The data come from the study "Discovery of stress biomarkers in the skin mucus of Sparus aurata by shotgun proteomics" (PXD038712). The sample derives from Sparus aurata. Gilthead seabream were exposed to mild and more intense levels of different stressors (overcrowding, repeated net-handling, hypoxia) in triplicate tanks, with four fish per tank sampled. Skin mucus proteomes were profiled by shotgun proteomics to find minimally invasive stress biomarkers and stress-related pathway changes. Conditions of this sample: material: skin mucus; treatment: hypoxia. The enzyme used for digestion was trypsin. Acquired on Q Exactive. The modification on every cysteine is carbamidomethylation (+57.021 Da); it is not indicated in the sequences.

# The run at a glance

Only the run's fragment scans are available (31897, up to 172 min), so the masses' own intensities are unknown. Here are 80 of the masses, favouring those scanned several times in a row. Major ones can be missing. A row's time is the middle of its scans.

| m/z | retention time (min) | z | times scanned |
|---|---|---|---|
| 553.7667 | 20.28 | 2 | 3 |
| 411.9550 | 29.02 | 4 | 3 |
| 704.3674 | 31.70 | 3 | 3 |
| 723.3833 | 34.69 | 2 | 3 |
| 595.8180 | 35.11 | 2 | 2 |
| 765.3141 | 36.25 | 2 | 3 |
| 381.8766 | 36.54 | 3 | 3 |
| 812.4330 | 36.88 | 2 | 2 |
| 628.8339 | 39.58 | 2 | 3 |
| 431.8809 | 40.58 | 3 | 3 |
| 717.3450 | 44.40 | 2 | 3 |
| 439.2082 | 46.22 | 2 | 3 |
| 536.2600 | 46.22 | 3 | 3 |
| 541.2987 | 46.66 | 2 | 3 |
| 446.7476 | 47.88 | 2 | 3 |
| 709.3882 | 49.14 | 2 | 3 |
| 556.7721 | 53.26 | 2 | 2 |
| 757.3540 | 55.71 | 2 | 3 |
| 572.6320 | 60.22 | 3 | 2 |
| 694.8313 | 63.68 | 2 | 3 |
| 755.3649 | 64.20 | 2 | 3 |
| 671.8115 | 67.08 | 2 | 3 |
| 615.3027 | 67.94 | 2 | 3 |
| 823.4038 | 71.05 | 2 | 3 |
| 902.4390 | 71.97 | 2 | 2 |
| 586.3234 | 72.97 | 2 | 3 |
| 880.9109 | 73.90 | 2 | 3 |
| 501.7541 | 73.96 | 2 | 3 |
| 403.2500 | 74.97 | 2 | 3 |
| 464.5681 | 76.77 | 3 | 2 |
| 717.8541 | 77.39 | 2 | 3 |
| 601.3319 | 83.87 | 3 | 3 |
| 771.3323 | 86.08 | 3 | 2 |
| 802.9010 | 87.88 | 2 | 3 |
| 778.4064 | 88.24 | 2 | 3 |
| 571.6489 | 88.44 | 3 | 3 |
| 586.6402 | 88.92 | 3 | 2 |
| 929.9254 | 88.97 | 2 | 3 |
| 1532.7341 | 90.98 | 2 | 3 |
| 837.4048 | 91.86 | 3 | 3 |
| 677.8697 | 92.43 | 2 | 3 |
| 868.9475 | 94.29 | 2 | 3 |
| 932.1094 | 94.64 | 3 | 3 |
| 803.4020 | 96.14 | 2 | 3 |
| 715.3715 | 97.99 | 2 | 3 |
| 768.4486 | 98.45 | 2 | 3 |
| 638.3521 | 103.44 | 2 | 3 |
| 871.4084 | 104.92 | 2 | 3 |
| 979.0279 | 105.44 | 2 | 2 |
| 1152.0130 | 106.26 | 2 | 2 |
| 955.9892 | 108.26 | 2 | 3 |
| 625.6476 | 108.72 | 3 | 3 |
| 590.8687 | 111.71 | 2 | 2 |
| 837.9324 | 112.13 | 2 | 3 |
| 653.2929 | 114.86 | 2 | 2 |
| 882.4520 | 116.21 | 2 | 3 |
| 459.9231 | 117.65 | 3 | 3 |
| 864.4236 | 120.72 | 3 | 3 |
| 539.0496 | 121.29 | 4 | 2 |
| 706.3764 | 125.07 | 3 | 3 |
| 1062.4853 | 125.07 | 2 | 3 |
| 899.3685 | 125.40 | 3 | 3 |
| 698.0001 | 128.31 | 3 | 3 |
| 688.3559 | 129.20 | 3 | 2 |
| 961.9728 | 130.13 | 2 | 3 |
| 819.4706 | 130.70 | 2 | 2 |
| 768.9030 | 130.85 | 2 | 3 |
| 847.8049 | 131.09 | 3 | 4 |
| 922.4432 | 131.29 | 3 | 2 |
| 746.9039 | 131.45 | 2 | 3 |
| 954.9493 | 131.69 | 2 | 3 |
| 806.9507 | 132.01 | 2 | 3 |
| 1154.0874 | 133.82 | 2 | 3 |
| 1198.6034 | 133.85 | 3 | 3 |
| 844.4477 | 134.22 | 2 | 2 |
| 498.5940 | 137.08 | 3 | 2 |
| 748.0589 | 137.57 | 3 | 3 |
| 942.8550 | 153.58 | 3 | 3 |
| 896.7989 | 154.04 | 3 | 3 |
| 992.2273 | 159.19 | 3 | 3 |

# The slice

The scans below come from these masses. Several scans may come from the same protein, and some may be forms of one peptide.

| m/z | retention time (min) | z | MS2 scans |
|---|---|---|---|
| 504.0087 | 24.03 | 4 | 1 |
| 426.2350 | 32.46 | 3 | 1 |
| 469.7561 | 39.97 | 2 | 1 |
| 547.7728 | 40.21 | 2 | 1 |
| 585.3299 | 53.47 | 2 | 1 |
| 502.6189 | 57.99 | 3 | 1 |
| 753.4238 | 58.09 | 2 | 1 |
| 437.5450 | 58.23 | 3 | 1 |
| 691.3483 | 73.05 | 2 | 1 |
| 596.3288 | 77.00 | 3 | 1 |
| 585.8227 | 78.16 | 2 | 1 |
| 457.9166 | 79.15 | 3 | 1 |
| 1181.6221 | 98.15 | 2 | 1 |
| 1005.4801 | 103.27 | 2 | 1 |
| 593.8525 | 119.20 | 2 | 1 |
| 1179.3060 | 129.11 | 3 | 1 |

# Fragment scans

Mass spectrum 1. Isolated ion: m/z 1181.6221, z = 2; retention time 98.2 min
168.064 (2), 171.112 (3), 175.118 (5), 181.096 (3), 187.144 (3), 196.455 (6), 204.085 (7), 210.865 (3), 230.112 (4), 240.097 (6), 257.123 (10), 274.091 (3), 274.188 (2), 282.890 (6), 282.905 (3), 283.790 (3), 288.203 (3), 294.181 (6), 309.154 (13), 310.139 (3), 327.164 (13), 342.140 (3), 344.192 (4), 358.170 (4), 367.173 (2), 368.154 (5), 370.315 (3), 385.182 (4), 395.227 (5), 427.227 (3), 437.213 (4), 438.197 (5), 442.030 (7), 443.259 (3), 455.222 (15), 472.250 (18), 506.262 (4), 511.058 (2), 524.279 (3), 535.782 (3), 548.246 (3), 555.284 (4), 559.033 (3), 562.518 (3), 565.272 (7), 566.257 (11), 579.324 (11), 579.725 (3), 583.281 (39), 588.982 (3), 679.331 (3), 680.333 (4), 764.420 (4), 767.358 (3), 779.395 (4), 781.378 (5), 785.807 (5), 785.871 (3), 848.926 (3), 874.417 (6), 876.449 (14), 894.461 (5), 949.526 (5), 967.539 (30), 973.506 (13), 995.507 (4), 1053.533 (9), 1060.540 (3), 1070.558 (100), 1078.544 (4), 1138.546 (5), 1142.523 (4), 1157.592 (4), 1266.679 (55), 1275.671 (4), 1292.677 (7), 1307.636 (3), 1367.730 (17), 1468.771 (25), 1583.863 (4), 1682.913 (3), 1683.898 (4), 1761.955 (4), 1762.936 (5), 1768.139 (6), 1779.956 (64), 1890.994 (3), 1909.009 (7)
Candidate sequences:
1. PTQQQPTLTTPVPPPAEYQLR (0.99)
Protein: BRISC and BRCA1-A complex member 1 (BABAM1, A0A671XVE1)
Annotation: 1070.558 y9; 1779.956 y16; 1266.679 y11; 583.281 b5; 1468.771 y13; 1367.730 y12; 455.222 b4; 876.449 y7; 973.506 y8; 309.154 b3-H2O; 327.164 b3; 566.257 b5-NH3; 579.324 y4; 257.123 int. QQ; 1053.533 y9-NH3; 1292.677 b12; 565.272 b5-H2O; 294.181 int. PVP; 175.118 y1; 438.197 b4-NH3; 1762.936 y16-NH3; 894.461 b8; 395.227 int. TPVP; 781.378 b7; 1761.955 y16-H2O; 680.333 b6; 230.112 int. TQ; 385.182 int. QQQ; 1275.671 b12-NH3; 555.284 a5; 358.170 int. TQQ; 1078.544 b10-H2O; 779.395 y6; 995.507 b9; 437.213 b4-H2O; 1682.913 y15; 1890.994 y17-NH3; 427.227 a4; 288.203 y2; 181.096 b2-H2O; 171.112 a2; 310.139 b3-NH3

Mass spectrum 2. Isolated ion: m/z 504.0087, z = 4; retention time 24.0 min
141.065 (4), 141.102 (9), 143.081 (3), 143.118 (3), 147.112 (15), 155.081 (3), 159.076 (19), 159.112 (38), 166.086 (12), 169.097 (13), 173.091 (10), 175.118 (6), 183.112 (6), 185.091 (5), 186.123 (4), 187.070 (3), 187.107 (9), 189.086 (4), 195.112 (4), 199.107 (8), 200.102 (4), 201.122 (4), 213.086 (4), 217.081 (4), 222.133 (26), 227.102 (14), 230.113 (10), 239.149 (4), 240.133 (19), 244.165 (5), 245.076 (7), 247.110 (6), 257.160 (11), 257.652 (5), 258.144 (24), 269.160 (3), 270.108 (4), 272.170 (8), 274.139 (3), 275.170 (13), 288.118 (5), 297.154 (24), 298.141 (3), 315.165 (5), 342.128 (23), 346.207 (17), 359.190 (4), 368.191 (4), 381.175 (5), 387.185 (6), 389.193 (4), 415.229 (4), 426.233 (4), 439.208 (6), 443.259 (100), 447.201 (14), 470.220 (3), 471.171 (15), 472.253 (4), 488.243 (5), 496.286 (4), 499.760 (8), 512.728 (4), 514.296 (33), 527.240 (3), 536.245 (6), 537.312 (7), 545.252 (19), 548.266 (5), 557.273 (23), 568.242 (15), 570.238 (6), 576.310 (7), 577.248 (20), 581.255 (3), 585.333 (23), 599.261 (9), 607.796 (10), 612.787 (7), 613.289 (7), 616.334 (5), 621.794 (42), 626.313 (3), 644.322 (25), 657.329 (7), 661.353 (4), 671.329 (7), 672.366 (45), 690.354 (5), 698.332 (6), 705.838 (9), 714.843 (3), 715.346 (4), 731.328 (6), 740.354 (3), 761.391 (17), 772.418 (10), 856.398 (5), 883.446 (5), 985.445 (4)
Candidate sequences:
1. KETGEVKPEDEVSAAPAQK (0.99)
Protein: Coatomer subunit beta (COPB1, A0A671UWT9)
Annotation: 443.259 y4; 672.366 y7; 621.794 b11^2; 159.112 int. VS-CO; 514.296 y5; 222.133 y4^2; 644.322 b6; 258.144 b2; 297.154 int. PAQ; 342.128 int. PED; 585.333 y6; 557.273 b10^2; 240.133 b2-H2O; 159.076 int. TG; 545.252 b5; 346.207 y3; 147.112 y1; 471.171 int. PEDE; 227.102 int. PE; 275.170 y2; 169.097 int. AP; 257.160 y2-H2O; 772.418 b7; 230.113 int. SAA; 187.107 int. VS; 705.838 b13-H2O^2; 141.102 int. AP-CO; 199.107 int. PE-CO; 499.760 b9^2; 613.289 b11-H2O^2 13C; 245.076 int. ED; 671.329 b12^2; 612.787 b11-H2O^2; 387.185 int. TGEV; 570.238 int. PEDEV; 288.118 int. ETG; 548.266 b10-H2O^2; 257.652 y5^2; 883.446 y9-NH3; 200.102 int. AQ; 217.081 int. ED-CO; 141.065 int. TG-H2O; 359.190 b3; 426.233 y4-NH3; 368.191 int. APAQ; 715.346 b13^2 13C; 270.108 int. ETG-H2O; 626.313 b6-H2O; 714.843 b13^2; 470.220 int. KPED; 187.070 int. GE; 527.240 b5-H2O; 143.081 int. AA

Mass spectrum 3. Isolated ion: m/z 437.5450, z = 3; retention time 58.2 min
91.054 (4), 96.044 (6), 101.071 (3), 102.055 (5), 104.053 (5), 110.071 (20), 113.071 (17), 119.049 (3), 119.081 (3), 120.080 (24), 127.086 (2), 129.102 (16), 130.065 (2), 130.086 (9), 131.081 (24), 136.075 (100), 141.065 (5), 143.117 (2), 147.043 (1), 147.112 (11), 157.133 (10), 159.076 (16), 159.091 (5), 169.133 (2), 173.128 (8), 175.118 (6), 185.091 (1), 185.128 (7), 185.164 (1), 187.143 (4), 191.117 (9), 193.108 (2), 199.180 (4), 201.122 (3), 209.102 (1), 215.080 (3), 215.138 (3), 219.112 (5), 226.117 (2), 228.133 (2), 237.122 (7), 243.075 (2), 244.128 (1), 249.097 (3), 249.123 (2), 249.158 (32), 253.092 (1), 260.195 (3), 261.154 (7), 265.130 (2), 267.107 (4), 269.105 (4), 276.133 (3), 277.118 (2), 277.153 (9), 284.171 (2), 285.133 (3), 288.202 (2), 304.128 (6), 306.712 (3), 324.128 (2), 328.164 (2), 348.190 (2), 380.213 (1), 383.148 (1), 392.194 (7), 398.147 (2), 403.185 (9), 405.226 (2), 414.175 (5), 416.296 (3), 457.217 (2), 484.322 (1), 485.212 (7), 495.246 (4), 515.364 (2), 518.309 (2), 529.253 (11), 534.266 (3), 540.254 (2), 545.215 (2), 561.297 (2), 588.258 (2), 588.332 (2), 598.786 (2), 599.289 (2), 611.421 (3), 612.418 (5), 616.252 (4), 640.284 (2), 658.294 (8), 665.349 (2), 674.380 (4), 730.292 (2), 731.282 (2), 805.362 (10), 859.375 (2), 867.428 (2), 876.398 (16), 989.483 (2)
Candidate sequences:
1. GTYLAFEHMNK (0.99)
Protein: 15-hydroxyprostaglandin dehydrogenase [NAD(+)] (zgc:56585, A0A671YDM0)
Annotation: 136.075 immonium Y; 249.158 int. YL-CO; 131.081 y2^2; 120.080 immonium F; 110.071 immonium H; 129.102 y1-H2O; 159.076 b2; 876.398 y7; 147.112 y1; 529.253 y4; 805.362 y6; 157.133 int. LA-CO; 277.153 int. YL; 191.117 int. AF-CO; 130.086 y1-NH3; 403.185 y6^2; 658.294 y5; 185.128 int. LA; 261.154 y2; 485.212 int. AFEH; 392.194 y3; 304.128 b3-H2O; 414.175 int. FEH; 219.112 int. AF; 104.053 immonium M; 102.055 immonium E; 141.065 b2-H2O; 495.246 y8^2; 267.107 int. EH; 269.105 int. HM; 249.097 int. EH-H2O; 640.284 y5-H2O; 398.147 int. EHM; 265.130 y4^2; 348.190 int. YLA; 545.215 int. FEHM; 249.123 int. FE-CO; 989.483 y8; 277.118 int. FE; 859.375 y7-NH3; 244.128 y2-NH3; 383.148 int. HMN

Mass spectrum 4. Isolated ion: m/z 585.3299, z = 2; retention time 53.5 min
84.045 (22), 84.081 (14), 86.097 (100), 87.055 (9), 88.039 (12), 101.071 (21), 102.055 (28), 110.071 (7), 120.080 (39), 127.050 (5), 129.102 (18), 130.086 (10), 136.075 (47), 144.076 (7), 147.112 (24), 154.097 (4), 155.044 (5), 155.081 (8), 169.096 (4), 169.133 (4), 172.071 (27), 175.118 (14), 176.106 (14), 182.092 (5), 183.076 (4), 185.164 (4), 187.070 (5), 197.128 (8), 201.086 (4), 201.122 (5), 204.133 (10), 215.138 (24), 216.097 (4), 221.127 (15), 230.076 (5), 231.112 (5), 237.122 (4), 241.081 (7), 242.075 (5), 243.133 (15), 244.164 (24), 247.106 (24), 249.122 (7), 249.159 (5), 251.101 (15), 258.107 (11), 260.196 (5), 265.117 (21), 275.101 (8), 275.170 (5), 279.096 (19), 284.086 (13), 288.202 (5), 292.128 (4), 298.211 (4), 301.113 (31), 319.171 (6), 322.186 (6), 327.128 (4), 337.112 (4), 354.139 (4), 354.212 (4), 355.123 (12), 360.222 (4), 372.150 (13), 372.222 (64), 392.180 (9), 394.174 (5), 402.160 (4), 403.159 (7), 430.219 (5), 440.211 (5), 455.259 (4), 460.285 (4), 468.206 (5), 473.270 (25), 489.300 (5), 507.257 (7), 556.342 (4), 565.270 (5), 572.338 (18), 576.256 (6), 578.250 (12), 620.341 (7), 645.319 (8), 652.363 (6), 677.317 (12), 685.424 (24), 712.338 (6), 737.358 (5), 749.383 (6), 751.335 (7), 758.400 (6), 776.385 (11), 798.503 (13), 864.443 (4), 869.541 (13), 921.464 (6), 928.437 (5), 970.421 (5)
Candidate sequences:
1. NGEALLVTPAGK (0.99)
Protein: 15-hydroxyprostaglandin dehydrogenase [NAD(+)] (zgc:56585, A0A671YDM0)
Annotation: 86.097 immonium L/I; 372.222 y4; 301.113 b3; 102.055 immonium E; 172.071 b2; 473.270 y5; 147.112 y1; 685.424 y7; 84.045 immonium E-H2O; 572.338 y6; 129.102 y1-H2O; 84.081 immonium K-NH3; 869.541 y9; 284.086 b3-NH3; 798.503 y8; 372.150 b4; 355.123 b4-NH3; 258.107 int. GEA; 130.086 y1-NH3; 204.133 y2; 87.055 a1; 144.076 a2; 468.206 b5-NH3; 155.044 b2-NH3; 275.170 y3; 354.139 b4-H2O; 354.212 y4-H2O; 455.259 y5-H2O; 298.211 int. ALL

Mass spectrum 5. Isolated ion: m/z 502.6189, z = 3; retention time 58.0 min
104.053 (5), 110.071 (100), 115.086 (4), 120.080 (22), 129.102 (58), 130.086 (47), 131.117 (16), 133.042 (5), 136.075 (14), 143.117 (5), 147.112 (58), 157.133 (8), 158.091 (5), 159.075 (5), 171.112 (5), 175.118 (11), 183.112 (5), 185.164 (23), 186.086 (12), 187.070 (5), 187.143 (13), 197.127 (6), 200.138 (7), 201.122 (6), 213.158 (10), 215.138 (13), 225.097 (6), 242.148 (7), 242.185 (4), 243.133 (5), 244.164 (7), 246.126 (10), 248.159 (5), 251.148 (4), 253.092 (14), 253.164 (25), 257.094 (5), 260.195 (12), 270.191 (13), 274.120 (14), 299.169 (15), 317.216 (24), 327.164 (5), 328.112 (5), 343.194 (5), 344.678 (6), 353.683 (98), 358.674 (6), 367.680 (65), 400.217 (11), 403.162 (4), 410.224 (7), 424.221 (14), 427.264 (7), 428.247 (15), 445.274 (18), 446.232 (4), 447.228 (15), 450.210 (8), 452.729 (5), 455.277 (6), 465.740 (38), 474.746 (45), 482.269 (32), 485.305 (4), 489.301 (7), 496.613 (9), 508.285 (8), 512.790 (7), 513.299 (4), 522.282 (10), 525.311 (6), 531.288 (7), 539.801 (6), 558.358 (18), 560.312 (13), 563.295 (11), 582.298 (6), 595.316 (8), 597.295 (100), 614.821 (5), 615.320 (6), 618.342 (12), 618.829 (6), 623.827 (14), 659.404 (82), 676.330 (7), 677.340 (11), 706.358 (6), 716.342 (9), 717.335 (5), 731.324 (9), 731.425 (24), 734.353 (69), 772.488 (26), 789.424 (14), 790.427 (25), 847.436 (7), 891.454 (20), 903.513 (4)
Candidate sequences:
1. IRPDDHITIQGLK (0.99)
Protein: Aconitate hydratase, mitochondrial (ACO2, A0A671U1I2)
Annotation: 110.071 immonium H; 597.295 b5; 659.404 y6; 734.353 b6; 367.680 b6^2; 129.102 y1-H2O; 147.112 y1; 130.086 y1-NH3; 474.746 b8^2; 465.740 b8-H2O^2; 482.269 b4; 772.488 y7; 253.164 b2-NH3; 317.216 y3; 445.274 y4; 558.358 y5; 299.169 int. IQG; 428.247 y4-NH3; 253.092 int. DH; 623.827 b11^2; 424.221 b7^2; 215.138 int. IT; 270.191 b2; 187.143 int. IT-CO; 260.195 y2; 186.086 int. QG; 400.217 int. TIQG; 175.118 b3-H2O^2; 522.282 b9-H2O^2; 496.613 precursor-H2O^3; 716.342 b6-H2O; 595.316 b10^2; 531.288 b9^2; 242.148 int. IQ; 427.264 y4-H2O; 512.790 y9^2; 847.436 b7; 706.358 a6; 618.829 y11^2; 455.277 y8^2; 615.320 b11-NH3^2; 225.097 int. DH-CO; 197.127 int. IT-H2O; 358.674 b6-H2O^2; 614.821 b11-H2O^2; 343.194 int. TIQ; 158.091 int. QG-CO; 328.112 int. PDD; 143.117 int. GL-CO; 171.112 int. GL; 242.185 y2-H2O; 251.148 int. HI
Probably mixed in: ICLELQTK [z=2] - 248.159 y2; 274.120 b2; 489.301 y4; 618.342 y5; 731.425 y6; 891.454 y7

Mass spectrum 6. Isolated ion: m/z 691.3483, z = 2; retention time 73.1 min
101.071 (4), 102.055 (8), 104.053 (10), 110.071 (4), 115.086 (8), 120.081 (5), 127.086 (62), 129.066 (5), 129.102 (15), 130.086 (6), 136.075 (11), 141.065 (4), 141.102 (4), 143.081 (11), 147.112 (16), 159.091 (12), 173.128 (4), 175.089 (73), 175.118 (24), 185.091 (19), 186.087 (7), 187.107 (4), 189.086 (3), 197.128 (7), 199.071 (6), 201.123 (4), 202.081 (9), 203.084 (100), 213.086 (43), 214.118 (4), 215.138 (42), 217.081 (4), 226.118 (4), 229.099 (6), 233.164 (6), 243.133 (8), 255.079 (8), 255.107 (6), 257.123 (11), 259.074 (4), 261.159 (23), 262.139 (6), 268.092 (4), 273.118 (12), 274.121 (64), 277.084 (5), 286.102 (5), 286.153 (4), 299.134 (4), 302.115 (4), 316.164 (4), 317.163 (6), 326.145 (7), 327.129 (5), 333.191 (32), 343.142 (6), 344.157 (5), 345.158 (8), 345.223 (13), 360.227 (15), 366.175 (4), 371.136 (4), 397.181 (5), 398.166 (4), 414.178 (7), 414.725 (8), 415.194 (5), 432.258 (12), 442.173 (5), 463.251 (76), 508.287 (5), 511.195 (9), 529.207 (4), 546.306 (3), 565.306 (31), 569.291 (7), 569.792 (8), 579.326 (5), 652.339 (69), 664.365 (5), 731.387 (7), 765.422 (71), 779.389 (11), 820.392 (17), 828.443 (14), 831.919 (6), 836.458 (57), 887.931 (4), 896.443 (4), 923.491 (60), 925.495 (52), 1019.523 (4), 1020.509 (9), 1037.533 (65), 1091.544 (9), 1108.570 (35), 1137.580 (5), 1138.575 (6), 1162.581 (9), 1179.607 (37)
Candidate sequences:
1. AMAANSALSGYGIR (0.99)
Protein: 15-hydroxyprostaglandin dehydrogenase [NAD(+)] (zgc:56585, A0A671YDM0)
Annotation: 203.084 b2; 175.089 a2; 765.422 y7; 652.339 y6; 1037.533 y10; 274.121 b3; 923.491 y9; 836.458 y8; 1179.607 y12; 1108.570 y11; 565.306 y5; 175.118 y1; 345.223 y3; 273.118 int. ANS; 143.081 int. AA; 136.075 immonium Y; 257.123 int. AAN; 104.053 immonium M; 202.081 int. NS; 1020.509 y10-NH3; 1162.581 y12-NH3; 1091.544 y11-NH3; 345.158 b4; 115.086 int. AA-CO; 186.087 int. AN; 255.107 int. ANS-H2O; 317.163 a4; 442.173 b5-NH3; 508.287 y4; 344.157 int. AANS; 201.123 int. LS; 1019.523 y10-H2O; 173.128 int. LS-CO; 529.207 b6-NH3

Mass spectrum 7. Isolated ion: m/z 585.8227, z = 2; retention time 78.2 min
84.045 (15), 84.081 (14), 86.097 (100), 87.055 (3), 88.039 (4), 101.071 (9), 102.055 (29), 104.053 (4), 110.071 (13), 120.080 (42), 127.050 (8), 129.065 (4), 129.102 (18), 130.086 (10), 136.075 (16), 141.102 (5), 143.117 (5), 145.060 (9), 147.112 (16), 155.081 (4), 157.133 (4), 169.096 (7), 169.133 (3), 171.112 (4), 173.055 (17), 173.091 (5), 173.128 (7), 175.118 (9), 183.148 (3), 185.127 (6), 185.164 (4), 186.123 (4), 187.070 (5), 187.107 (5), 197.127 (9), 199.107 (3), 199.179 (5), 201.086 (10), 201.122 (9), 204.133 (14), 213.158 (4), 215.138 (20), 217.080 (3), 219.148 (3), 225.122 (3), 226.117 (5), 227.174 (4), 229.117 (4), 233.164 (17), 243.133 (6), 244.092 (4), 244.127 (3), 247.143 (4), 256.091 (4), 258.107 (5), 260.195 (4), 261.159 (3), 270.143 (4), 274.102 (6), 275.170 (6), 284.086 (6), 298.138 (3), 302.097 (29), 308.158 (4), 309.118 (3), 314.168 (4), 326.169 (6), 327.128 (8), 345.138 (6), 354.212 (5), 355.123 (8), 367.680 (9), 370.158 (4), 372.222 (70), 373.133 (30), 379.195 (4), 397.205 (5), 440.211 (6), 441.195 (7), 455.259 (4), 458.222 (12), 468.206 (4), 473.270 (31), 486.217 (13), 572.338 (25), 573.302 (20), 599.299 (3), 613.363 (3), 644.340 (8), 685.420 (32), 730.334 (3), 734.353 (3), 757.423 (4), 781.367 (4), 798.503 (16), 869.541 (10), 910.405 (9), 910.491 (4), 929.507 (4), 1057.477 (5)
Compared with scan 4, this peptide measures about 0.99 Da heavier. Recurring here: scan 4's y2, y3, y4, y5, y6, y7, y8 and y9. Moved by the same mass: scan 4's b2 to 173.055, b3 to 302.097, b4 to 373.133.
Candidate sequences:
1. N[Deamidated]GEALLVTPAGK (0.99)
Protein: 15-hydroxyprostaglandin dehydrogenase [NAD(+)] (zgc:56585, A0A671YDM0)
Annotation: 86.097 immonium L/I; 372.222 y4; 685.420 y7; 473.270 y5; 373.133 b4; 302.097 b3; 102.055 immonium E; 572.338 y6; 129.102 y1-H2O; 173.055 b2; 798.503 y8; 147.112 y1; 84.045 immonium E-H2O; 204.133 y2; 84.081 immonium K-NH3; 486.217 b5; 458.222 a5; 201.086 int. EA; 869.541 y9; 130.086 y1-NH3; 145.060 a2; 201.122 int. VT; 101.071 int. AG-CO; 355.123 b4-H2O; 169.096 int. PA; 173.128 int. VT-CO; 284.086 b3-H2O; 275.170 y3; 274.102 a3; 185.127 int. AL; 345.138 a4; 258.107 int. GEA; 173.091 int. EA-CO; 187.070 int. GE; 226.117 int. PAG; 187.107 y2-NH3; 141.102 int. PA-CO; 354.212 y4-H2O; 199.179 int. LL-CO; 468.206 b5-H2O; 185.164 int. LV-CO; 129.065 int. AG; 455.259 y5-H2O; 157.133 int. AL-CO; 88.039 a1; 171.112 int. TP-CO; 314.168 int. EAL; 270.143 int. TPA; 186.123 y2-H2O; 213.158 int. LV; 227.174 int. LL; 199.107 int. TP; 599.299 b6

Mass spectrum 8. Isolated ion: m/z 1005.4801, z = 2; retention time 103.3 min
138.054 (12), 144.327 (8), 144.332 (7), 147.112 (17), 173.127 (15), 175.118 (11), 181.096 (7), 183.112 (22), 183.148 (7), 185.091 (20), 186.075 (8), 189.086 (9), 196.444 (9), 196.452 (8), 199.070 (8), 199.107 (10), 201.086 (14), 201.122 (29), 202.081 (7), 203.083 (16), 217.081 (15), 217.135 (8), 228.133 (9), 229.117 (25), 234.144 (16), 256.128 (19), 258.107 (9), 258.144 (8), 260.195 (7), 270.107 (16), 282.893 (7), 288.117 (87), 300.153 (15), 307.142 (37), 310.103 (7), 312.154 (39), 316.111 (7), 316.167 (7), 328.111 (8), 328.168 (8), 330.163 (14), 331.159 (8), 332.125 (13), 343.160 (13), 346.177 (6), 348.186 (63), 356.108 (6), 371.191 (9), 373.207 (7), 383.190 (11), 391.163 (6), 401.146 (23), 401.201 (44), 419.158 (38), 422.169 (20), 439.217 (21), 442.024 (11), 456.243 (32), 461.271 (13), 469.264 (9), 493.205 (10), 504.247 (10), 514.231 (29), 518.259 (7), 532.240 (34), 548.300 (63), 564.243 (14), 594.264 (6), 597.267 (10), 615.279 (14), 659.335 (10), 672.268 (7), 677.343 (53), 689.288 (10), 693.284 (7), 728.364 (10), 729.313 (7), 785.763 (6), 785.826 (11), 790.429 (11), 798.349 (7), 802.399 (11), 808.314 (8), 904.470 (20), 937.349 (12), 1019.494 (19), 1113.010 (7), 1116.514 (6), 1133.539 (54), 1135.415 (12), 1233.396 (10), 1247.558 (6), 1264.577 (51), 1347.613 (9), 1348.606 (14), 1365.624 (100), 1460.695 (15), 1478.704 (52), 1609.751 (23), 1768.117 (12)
Candidate sequences:
1. ISEAMLTMNDNIESINSK (0.99)
Protein: Glypican-1 (GPC1, A0A671XN67)
Annotation: 1365.624 y12; 288.117 int. SEA; 548.300 y5; 348.186 y3; 1133.539 y10; 677.343 y6; 1478.704 y13; 1264.577 y11; 401.201 b4; 312.154 b3-H2O; 419.158 int. SEAM; 532.240 b5; 201.122 b2; 514.231 b5-H2O; 1609.751 y14; 183.112 b2-H2O; 904.470 y8; 1019.494 y9; 147.112 y1; 234.144 y2; 203.083 int. AM; 270.107 int. SEA-H2O; 217.081 int. SE; 173.127 a2; 1460.695 y13-H2O; 330.163 b3; 1348.606 y12-NH3; 201.086 int. EA; 461.271 y4; 332.125 int. EAM; 343.160 int. DNI; 383.190 b4-H2O; 790.429 y7; 659.335 y6-H2O; 504.247 a5; 728.364 b7-H2O; 228.133 int. NI; 1347.613 y12-H2O; 189.086 int. SE-CO; 199.070 int. SE-H2O; 331.159 y3-NH3; 328.168 int. MLT-H2O; 316.167 int. AML; 373.207 a4; 202.081 int. NS; 1247.558 y11-NH3; 1116.514 y10-NH3; 346.177 int. MLT

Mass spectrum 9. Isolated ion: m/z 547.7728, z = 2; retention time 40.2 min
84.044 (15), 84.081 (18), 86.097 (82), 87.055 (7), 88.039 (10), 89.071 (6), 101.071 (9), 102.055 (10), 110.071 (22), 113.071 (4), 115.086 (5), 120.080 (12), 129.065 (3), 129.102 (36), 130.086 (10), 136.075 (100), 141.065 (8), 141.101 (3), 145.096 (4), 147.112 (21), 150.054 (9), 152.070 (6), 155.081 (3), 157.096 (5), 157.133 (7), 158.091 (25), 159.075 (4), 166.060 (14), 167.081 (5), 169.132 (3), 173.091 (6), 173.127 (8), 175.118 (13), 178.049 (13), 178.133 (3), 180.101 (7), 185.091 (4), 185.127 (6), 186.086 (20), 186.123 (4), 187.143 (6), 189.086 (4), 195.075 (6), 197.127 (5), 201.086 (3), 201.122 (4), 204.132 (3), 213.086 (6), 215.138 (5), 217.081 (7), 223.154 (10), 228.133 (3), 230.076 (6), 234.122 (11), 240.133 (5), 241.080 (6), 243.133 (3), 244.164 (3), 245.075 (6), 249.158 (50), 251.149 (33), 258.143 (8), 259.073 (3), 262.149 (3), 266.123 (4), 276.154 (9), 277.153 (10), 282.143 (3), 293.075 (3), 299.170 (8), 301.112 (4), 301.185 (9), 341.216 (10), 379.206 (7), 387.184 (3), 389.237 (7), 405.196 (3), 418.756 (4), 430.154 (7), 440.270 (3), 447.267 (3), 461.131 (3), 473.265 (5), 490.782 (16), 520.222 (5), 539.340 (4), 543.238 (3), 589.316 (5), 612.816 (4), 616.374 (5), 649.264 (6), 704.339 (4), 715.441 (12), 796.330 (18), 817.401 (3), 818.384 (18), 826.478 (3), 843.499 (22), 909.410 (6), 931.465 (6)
Candidate sequences:
1. YLNDAELEK (0.99)
Protein: Deoxynucleoside triphosphate triphosphohydrolase SAMHD1 (SAMHD1, A0A671W7M4)
Annotation: 136.075 immonium Y; 86.097 immonium L/I; 249.158 a2; 129.102 y1-H2O; 147.112 y1; 84.081 immonium K-NH3; 818.384 y7; 84.044 immonium E-H2O; 102.055 immonium E; 130.086 y1-NH3; 277.153 b2; 88.039 immonium D; 276.154 y2; 258.143 y2-H2O; 389.237 y3; 87.055 immonium N; 430.154 int. NDAE; 931.465 y8; 589.316 y5; 301.112 int. NDA; 704.339 y6
Probably mixed in: NAIFEDEEK [z=2] - 186.086 b2; 299.170 b3; 405.196 y3; 520.222 y4; 649.264 y5; 796.330 y6; 909.410 y7

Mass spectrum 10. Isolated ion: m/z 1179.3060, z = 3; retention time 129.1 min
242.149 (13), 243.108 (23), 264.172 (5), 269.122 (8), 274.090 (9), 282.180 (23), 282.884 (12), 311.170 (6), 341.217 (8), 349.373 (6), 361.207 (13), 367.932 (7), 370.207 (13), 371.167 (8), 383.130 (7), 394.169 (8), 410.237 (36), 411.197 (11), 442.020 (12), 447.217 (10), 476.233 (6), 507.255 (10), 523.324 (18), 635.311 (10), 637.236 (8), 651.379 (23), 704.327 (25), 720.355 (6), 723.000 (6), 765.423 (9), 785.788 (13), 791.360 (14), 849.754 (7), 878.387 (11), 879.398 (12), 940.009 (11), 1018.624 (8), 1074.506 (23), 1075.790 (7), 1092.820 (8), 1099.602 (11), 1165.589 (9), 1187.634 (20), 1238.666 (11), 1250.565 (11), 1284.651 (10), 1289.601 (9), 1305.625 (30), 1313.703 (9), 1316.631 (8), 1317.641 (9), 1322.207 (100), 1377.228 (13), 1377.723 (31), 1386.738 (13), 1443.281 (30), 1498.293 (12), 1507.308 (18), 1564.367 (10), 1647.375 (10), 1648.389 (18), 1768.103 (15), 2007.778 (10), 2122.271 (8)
Candidate sequences:
1. NGAPAIQLQPATPTQAVRPVLQPLPVSSPMDVDK (0.90)
Protein: Caspase 9, apoptosis-related cysteine peptidase (CASP9, A0A671TZI4)
Annotation: 1322.207 y25^2; 410.237 int. PAIQ; 1377.723 y26-NH3^2; 704.327 y6; 243.108 b3; 651.379 int. PAIQLQ; 282.180 int. PAI; 1074.506 y10; 1187.634 y22^2; 523.324 int. PAIQL; 791.360 y7; 361.207 y3; 370.207 int. QLQ; 1377.228 y26-H2O^2; 242.149 int. IQ; 1498.293 y28-NH3^2; 879.398 y8 13C; 878.387 y8; 411.197 b5; 1647.375 y31^2; 507.255 b6-NH3; 635.311 b7-NH3; 1284.651 y12; 1313.703 y25-NH3^2; 765.423 b8; 394.169 b5-NH3; 341.217 int. VLQ; 476.233 y4

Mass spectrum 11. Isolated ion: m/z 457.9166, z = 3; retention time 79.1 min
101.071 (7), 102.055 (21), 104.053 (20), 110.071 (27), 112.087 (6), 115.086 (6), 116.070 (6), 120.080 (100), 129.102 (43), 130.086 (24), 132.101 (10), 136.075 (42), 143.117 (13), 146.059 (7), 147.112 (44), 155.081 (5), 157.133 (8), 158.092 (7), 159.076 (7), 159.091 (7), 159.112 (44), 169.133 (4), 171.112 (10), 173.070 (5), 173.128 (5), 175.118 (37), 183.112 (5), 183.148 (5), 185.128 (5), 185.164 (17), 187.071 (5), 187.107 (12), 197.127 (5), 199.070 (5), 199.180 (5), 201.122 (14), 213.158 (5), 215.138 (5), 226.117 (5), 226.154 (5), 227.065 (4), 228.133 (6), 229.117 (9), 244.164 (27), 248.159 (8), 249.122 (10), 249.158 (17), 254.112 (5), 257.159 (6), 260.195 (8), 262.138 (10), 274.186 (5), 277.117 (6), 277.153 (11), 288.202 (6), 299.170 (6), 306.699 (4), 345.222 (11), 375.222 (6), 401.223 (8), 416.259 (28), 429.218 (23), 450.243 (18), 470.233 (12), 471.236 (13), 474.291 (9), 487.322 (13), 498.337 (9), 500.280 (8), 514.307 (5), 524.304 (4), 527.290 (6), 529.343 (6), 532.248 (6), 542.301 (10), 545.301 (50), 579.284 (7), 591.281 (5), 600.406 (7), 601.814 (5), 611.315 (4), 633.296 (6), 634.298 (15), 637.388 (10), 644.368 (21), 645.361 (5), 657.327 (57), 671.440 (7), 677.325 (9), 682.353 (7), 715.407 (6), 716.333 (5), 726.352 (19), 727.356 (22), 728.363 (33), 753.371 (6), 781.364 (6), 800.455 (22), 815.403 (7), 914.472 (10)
Candidate sequences:
1. RGGSALDAVEAAVR (0.99)
Protein: Isoaspartyl peptidase/L-asparaginase (si:dkey-103j14.5, A0A671WST8)
Annotation: 657.327 b7; 545.301 y5; 175.118 y1; 728.363 b8; 416.259 y4; 429.218 b5; 102.055 immonium E; 644.368 y6; 345.222 y3; 542.301 b6; 401.223 a5; 158.092 y1-NH3; 112.087 immonium R-NH3; 527.290 y5-H2O; 257.159 y2-NH3; 715.407 y7; 274.186 y2; 514.307 a6

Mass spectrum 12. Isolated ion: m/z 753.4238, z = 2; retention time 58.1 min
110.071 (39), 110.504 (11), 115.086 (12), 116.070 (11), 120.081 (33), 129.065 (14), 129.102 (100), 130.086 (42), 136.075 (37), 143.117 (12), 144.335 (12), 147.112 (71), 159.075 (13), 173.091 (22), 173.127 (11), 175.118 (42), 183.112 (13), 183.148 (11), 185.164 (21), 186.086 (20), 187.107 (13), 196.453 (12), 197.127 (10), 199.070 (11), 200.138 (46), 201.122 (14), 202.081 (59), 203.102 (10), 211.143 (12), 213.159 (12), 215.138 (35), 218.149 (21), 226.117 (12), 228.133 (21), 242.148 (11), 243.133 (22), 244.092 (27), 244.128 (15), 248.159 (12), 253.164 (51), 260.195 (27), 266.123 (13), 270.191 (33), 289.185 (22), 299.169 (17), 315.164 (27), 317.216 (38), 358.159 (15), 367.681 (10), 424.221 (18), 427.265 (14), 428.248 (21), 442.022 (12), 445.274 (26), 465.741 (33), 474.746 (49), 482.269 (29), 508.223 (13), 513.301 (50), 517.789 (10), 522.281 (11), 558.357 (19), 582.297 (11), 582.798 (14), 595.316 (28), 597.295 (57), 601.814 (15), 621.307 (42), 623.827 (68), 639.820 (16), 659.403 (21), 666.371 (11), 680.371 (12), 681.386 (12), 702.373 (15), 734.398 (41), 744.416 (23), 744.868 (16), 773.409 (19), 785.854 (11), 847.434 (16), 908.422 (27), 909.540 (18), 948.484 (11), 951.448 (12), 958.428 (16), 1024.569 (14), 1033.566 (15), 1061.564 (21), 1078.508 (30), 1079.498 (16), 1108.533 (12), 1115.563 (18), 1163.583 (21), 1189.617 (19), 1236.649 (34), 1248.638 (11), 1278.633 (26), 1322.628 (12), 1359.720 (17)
The same neutral mass as scan 5, at another charge and at about the same time. The peaks in common include that scan's b10^2, b11^2, y1, y2, y3, y4, y5 and y6.
Candidate sequences:
1. IRPDDHITIQGLK (0.99)
Protein: Aconitate hydratase, mitochondrial (ACO2, A0A671U1I2)
Annotation: 129.102 y1-H2O; 147.112 y1; 623.827 b11^2; 597.295 b5; 253.164 b2-NH3; 474.746 b8^2; 130.086 y1-NH3; 110.071 immonium H; 317.216 y3; 1236.649 y11; 465.741 b8-H2O^2; 270.191 b2; 482.269 b4; 595.316 b10^2; 260.195 y2; 445.274 y4; 744.416 precursor-H2O^2; 1061.564 b9; 428.248 y4-NH3; 659.403 y6; 558.357 y5; 1189.617 b10; 909.540 y8; 424.221 b7^2; 1359.720 b12; 299.169 int. IQG; 847.434 b7; 1033.566 a9; 1024.569 y9; 427.265 y4-H2O; 680.371 b12^2; 522.281 b9-H2O^2; 948.484 b8; 367.681 b6^2

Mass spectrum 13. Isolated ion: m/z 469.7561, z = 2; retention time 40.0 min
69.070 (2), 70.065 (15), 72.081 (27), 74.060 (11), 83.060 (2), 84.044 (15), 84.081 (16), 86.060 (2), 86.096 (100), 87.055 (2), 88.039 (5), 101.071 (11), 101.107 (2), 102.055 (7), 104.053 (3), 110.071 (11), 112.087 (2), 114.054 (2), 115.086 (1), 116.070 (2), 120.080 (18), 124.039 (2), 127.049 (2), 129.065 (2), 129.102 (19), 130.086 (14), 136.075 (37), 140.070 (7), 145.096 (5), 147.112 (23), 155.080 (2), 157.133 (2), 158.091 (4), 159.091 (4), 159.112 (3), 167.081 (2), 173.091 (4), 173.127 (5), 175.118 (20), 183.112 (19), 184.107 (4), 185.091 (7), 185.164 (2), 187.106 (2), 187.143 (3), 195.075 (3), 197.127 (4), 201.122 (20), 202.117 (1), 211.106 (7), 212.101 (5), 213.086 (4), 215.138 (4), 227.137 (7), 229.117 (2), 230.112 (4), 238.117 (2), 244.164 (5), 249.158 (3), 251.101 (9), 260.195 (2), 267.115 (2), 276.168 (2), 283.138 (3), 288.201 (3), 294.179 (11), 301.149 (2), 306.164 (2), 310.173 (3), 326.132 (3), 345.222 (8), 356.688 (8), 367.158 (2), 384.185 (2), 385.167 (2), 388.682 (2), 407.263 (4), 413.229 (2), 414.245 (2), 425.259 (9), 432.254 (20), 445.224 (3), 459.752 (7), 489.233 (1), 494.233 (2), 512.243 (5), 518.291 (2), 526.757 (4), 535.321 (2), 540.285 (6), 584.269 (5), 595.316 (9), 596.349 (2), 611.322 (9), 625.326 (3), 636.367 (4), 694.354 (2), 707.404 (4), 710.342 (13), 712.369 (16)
Candidate sequences:
1. [Acetyl]-AITADHIR (0.99)
Protein: BolA family member 2B (BOLA2B, A0A671URR6)
Annotation: 86.096 immonium L/I; 175.118 y1; 712.369 y6; 74.060 immonium T; 110.071 immonium H; 611.322 y5; 425.259 y3; 356.688 y6^2; 227.137 b2; 540.285 y4; 88.039 immonium D; 158.091 y1-NH3; 288.201 y2; 310.173 b3-H2O; 306.164 y5^2; 413.229 y7^2; 112.087 immonium R-NH3; 114.054 b1; 694.354 y6-H2O; 86.060 a1

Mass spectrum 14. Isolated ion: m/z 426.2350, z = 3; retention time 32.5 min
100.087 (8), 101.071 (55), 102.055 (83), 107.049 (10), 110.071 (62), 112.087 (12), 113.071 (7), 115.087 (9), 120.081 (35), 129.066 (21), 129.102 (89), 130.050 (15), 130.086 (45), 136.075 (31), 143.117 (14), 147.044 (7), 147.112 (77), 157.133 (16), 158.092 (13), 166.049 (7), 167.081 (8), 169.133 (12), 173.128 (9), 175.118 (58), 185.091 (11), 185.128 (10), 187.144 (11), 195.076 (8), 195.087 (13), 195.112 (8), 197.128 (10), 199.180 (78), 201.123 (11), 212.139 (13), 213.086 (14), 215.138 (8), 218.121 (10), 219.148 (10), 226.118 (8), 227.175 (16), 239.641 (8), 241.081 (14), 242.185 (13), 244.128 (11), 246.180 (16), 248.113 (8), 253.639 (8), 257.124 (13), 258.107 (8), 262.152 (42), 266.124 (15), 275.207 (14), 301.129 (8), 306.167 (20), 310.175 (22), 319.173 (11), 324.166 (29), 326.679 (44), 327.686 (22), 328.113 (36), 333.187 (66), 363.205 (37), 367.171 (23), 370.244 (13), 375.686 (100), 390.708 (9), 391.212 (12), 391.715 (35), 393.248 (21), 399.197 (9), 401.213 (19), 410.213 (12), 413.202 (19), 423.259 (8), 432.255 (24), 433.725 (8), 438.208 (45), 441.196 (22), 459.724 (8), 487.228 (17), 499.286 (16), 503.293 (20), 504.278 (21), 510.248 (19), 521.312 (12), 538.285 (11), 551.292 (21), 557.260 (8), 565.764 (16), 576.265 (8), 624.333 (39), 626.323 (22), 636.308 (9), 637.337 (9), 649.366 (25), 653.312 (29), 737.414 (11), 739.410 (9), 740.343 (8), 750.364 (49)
Candidate sequences:
1. KLQEEGAQFVK (0.90)
Protein: Podocan (PODN, A0A671UXV7)
Annotation: 129.102 y1-H2O; 102.055 immonium E; 147.112 y1; 101.071 immonium Q; 130.086 y1-NH3; 120.081 immonium F; 649.366 y6; 504.278 y4-NH3; 393.248 y3; 503.293 y4-H2O; 246.180 y2; 499.286 b4; 242.185 b2; 370.244 b3; 521.312 y4; 197.128 y3^2; 433.725 b8-H2O^2

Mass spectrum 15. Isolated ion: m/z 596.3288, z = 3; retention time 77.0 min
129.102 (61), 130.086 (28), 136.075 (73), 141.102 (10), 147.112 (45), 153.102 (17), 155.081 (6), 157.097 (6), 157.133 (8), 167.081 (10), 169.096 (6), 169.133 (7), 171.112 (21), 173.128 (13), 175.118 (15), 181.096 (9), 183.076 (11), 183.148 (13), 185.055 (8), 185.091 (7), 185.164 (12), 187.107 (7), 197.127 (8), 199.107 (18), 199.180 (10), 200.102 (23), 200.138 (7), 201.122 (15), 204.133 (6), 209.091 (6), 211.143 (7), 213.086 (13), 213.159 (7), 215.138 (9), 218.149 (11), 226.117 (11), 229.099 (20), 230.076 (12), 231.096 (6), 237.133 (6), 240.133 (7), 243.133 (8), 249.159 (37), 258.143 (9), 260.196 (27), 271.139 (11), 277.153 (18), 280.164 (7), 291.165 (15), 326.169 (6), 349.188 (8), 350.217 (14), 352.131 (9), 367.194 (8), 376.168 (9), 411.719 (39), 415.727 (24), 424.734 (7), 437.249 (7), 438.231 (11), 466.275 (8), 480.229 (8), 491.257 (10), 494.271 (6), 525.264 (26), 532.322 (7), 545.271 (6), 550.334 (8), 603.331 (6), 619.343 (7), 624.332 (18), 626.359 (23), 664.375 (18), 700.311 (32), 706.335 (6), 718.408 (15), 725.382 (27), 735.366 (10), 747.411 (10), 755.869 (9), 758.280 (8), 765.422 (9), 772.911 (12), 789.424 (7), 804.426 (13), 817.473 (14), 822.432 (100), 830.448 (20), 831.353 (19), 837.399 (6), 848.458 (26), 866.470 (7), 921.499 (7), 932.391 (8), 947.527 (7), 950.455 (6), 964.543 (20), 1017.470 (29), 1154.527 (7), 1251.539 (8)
Candidate sequences:
1. IVHSLNTTVPTVSFSGK (0.99)
Protein: Protein MIX23 (MIX23, A0A671W716)
Annotation: 822.432 y8; 129.102 y1-H2O; 147.112 y1; 411.719 y8^2; 130.086 y1-NH3; 725.382 y7; 848.458 b8-H2O; 525.264 y5; 664.375 b6; 624.332 y6; 291.165 y3; 350.217 b3; 804.426 y8-H2O; 185.164 a2; 438.231 y4; 747.411 b7-H2O; 765.422 b7; 550.334 b5; 866.470 b8; 947.527 b9-H2O; 424.734 b8-H2O^2; 213.159 b2; 437.249 b4; 187.107 y2-NH3; 921.499 y9; 532.322 b5-H2O; 204.133 y2

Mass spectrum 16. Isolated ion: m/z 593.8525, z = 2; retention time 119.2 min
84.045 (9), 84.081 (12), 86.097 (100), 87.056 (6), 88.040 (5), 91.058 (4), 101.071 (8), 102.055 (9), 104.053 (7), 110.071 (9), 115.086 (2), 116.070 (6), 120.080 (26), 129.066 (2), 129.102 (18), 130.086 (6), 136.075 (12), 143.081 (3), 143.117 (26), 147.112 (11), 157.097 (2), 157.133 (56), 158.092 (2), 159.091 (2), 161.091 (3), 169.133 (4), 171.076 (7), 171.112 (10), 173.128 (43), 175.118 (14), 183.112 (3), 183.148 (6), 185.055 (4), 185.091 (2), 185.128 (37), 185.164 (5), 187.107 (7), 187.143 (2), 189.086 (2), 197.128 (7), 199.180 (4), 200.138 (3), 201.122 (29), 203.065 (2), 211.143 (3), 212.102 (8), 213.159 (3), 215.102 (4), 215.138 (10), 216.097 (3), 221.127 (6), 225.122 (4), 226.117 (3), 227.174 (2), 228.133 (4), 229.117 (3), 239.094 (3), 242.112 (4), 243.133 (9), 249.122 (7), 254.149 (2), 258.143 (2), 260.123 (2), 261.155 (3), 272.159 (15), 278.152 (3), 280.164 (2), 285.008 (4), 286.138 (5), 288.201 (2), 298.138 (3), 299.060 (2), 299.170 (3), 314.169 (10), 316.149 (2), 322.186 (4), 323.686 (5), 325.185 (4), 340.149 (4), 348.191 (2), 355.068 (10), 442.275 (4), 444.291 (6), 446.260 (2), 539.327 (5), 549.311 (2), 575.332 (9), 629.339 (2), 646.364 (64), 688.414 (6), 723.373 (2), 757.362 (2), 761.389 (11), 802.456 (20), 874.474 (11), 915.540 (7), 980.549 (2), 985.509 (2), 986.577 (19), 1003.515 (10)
Candidate sequences:
1. TVAINLMGVIR (0.99)
Protein: 15-hydroxyprostaglandin dehydrogenase [NAD(+)] (zgc:56585, A0A671YDM0)
Annotation: 86.097 immonium L/I; 173.128 a2; 201.122 b2; 802.456 y7; 986.577 y9; 272.159 b3; 175.118 y1; 575.332 y5; 915.540 y8; 104.053 immonium M; 444.291 y4; 688.414 y6; 87.056 immonium N; 299.170 int. AIN; 183.112 b2-H2O; 288.201 y2; 158.092 y1-NH3; 254.149 b3-H2O
Probably mixed in: ALELDPNLFR [z=2] - 185.128 b2; 314.169 b3; 322.186 y2; 549.311 y4; 646.364 y5; 761.389 y6; 874.474 y7; 1003.515 y8

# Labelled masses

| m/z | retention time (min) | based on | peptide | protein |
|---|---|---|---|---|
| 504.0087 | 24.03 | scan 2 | KETGEVKPEDEVSAAPAQK | COPB1 |
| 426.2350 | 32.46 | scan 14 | KLQEEGAQFVK | PODN |
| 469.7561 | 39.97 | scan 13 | [Acetyl]-AITADHIR | BOLA2B |
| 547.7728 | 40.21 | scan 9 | YLNDAELEK | SAMHD1 |
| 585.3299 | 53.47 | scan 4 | NGEALLVTPAGK | 15-hydroxyprostaglandin dehydrogenase [NAD(+)] (A0A671YDM0) |
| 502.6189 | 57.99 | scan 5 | IRPDDHITIQGLK | ACO2 |
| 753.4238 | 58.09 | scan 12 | IRPDDHITIQGLK | ACO2 |
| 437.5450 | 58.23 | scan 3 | GTYLAFEHMNK | 15-hydroxyprostaglandin dehydrogenase [NAD(+)] (A0A671YDM0) |
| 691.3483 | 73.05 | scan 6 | AMAANSALSGYGIR | 15-hydroxyprostaglandin dehydrogenase [NAD(+)] (A0A671YDM0) |
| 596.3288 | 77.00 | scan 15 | IVHSLNTTVPTVSFSGK | MIX23 |
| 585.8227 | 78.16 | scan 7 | N[Deamidated]GEALLVTPAGK | 15-hydroxyprostaglandin dehydrogenase [NAD(+)] (A0A671YDM0) |
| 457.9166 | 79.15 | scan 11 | RGGSALDAVEAAVR | si:dkey-103j14.5 |
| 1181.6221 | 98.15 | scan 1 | PTQQQPTLTTPVPPPAEYQLR | BABAM1 |
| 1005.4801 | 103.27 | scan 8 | ISEAMLTMNDNIESINSK | GPC1 |
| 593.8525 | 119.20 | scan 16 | TVAINLMGVIR | 15-hydroxyprostaglandin dehydrogenase [NAD(+)] (A0A671YDM0) |
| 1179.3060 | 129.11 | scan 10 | NGAPAIQLQPATPTQAVRPVLQPLPVSSPMDVDK | CASP9 |

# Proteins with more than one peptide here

- Scans 3, 4, 6, 7 and 16: 4 peptides of 15-hydroxyprostaglandin dehydrogenase [NAD(+)] (zgc:56585, A0A671YDM0). These scans cover residues 164-185, 225-238 and 298-309 of its 318 residues.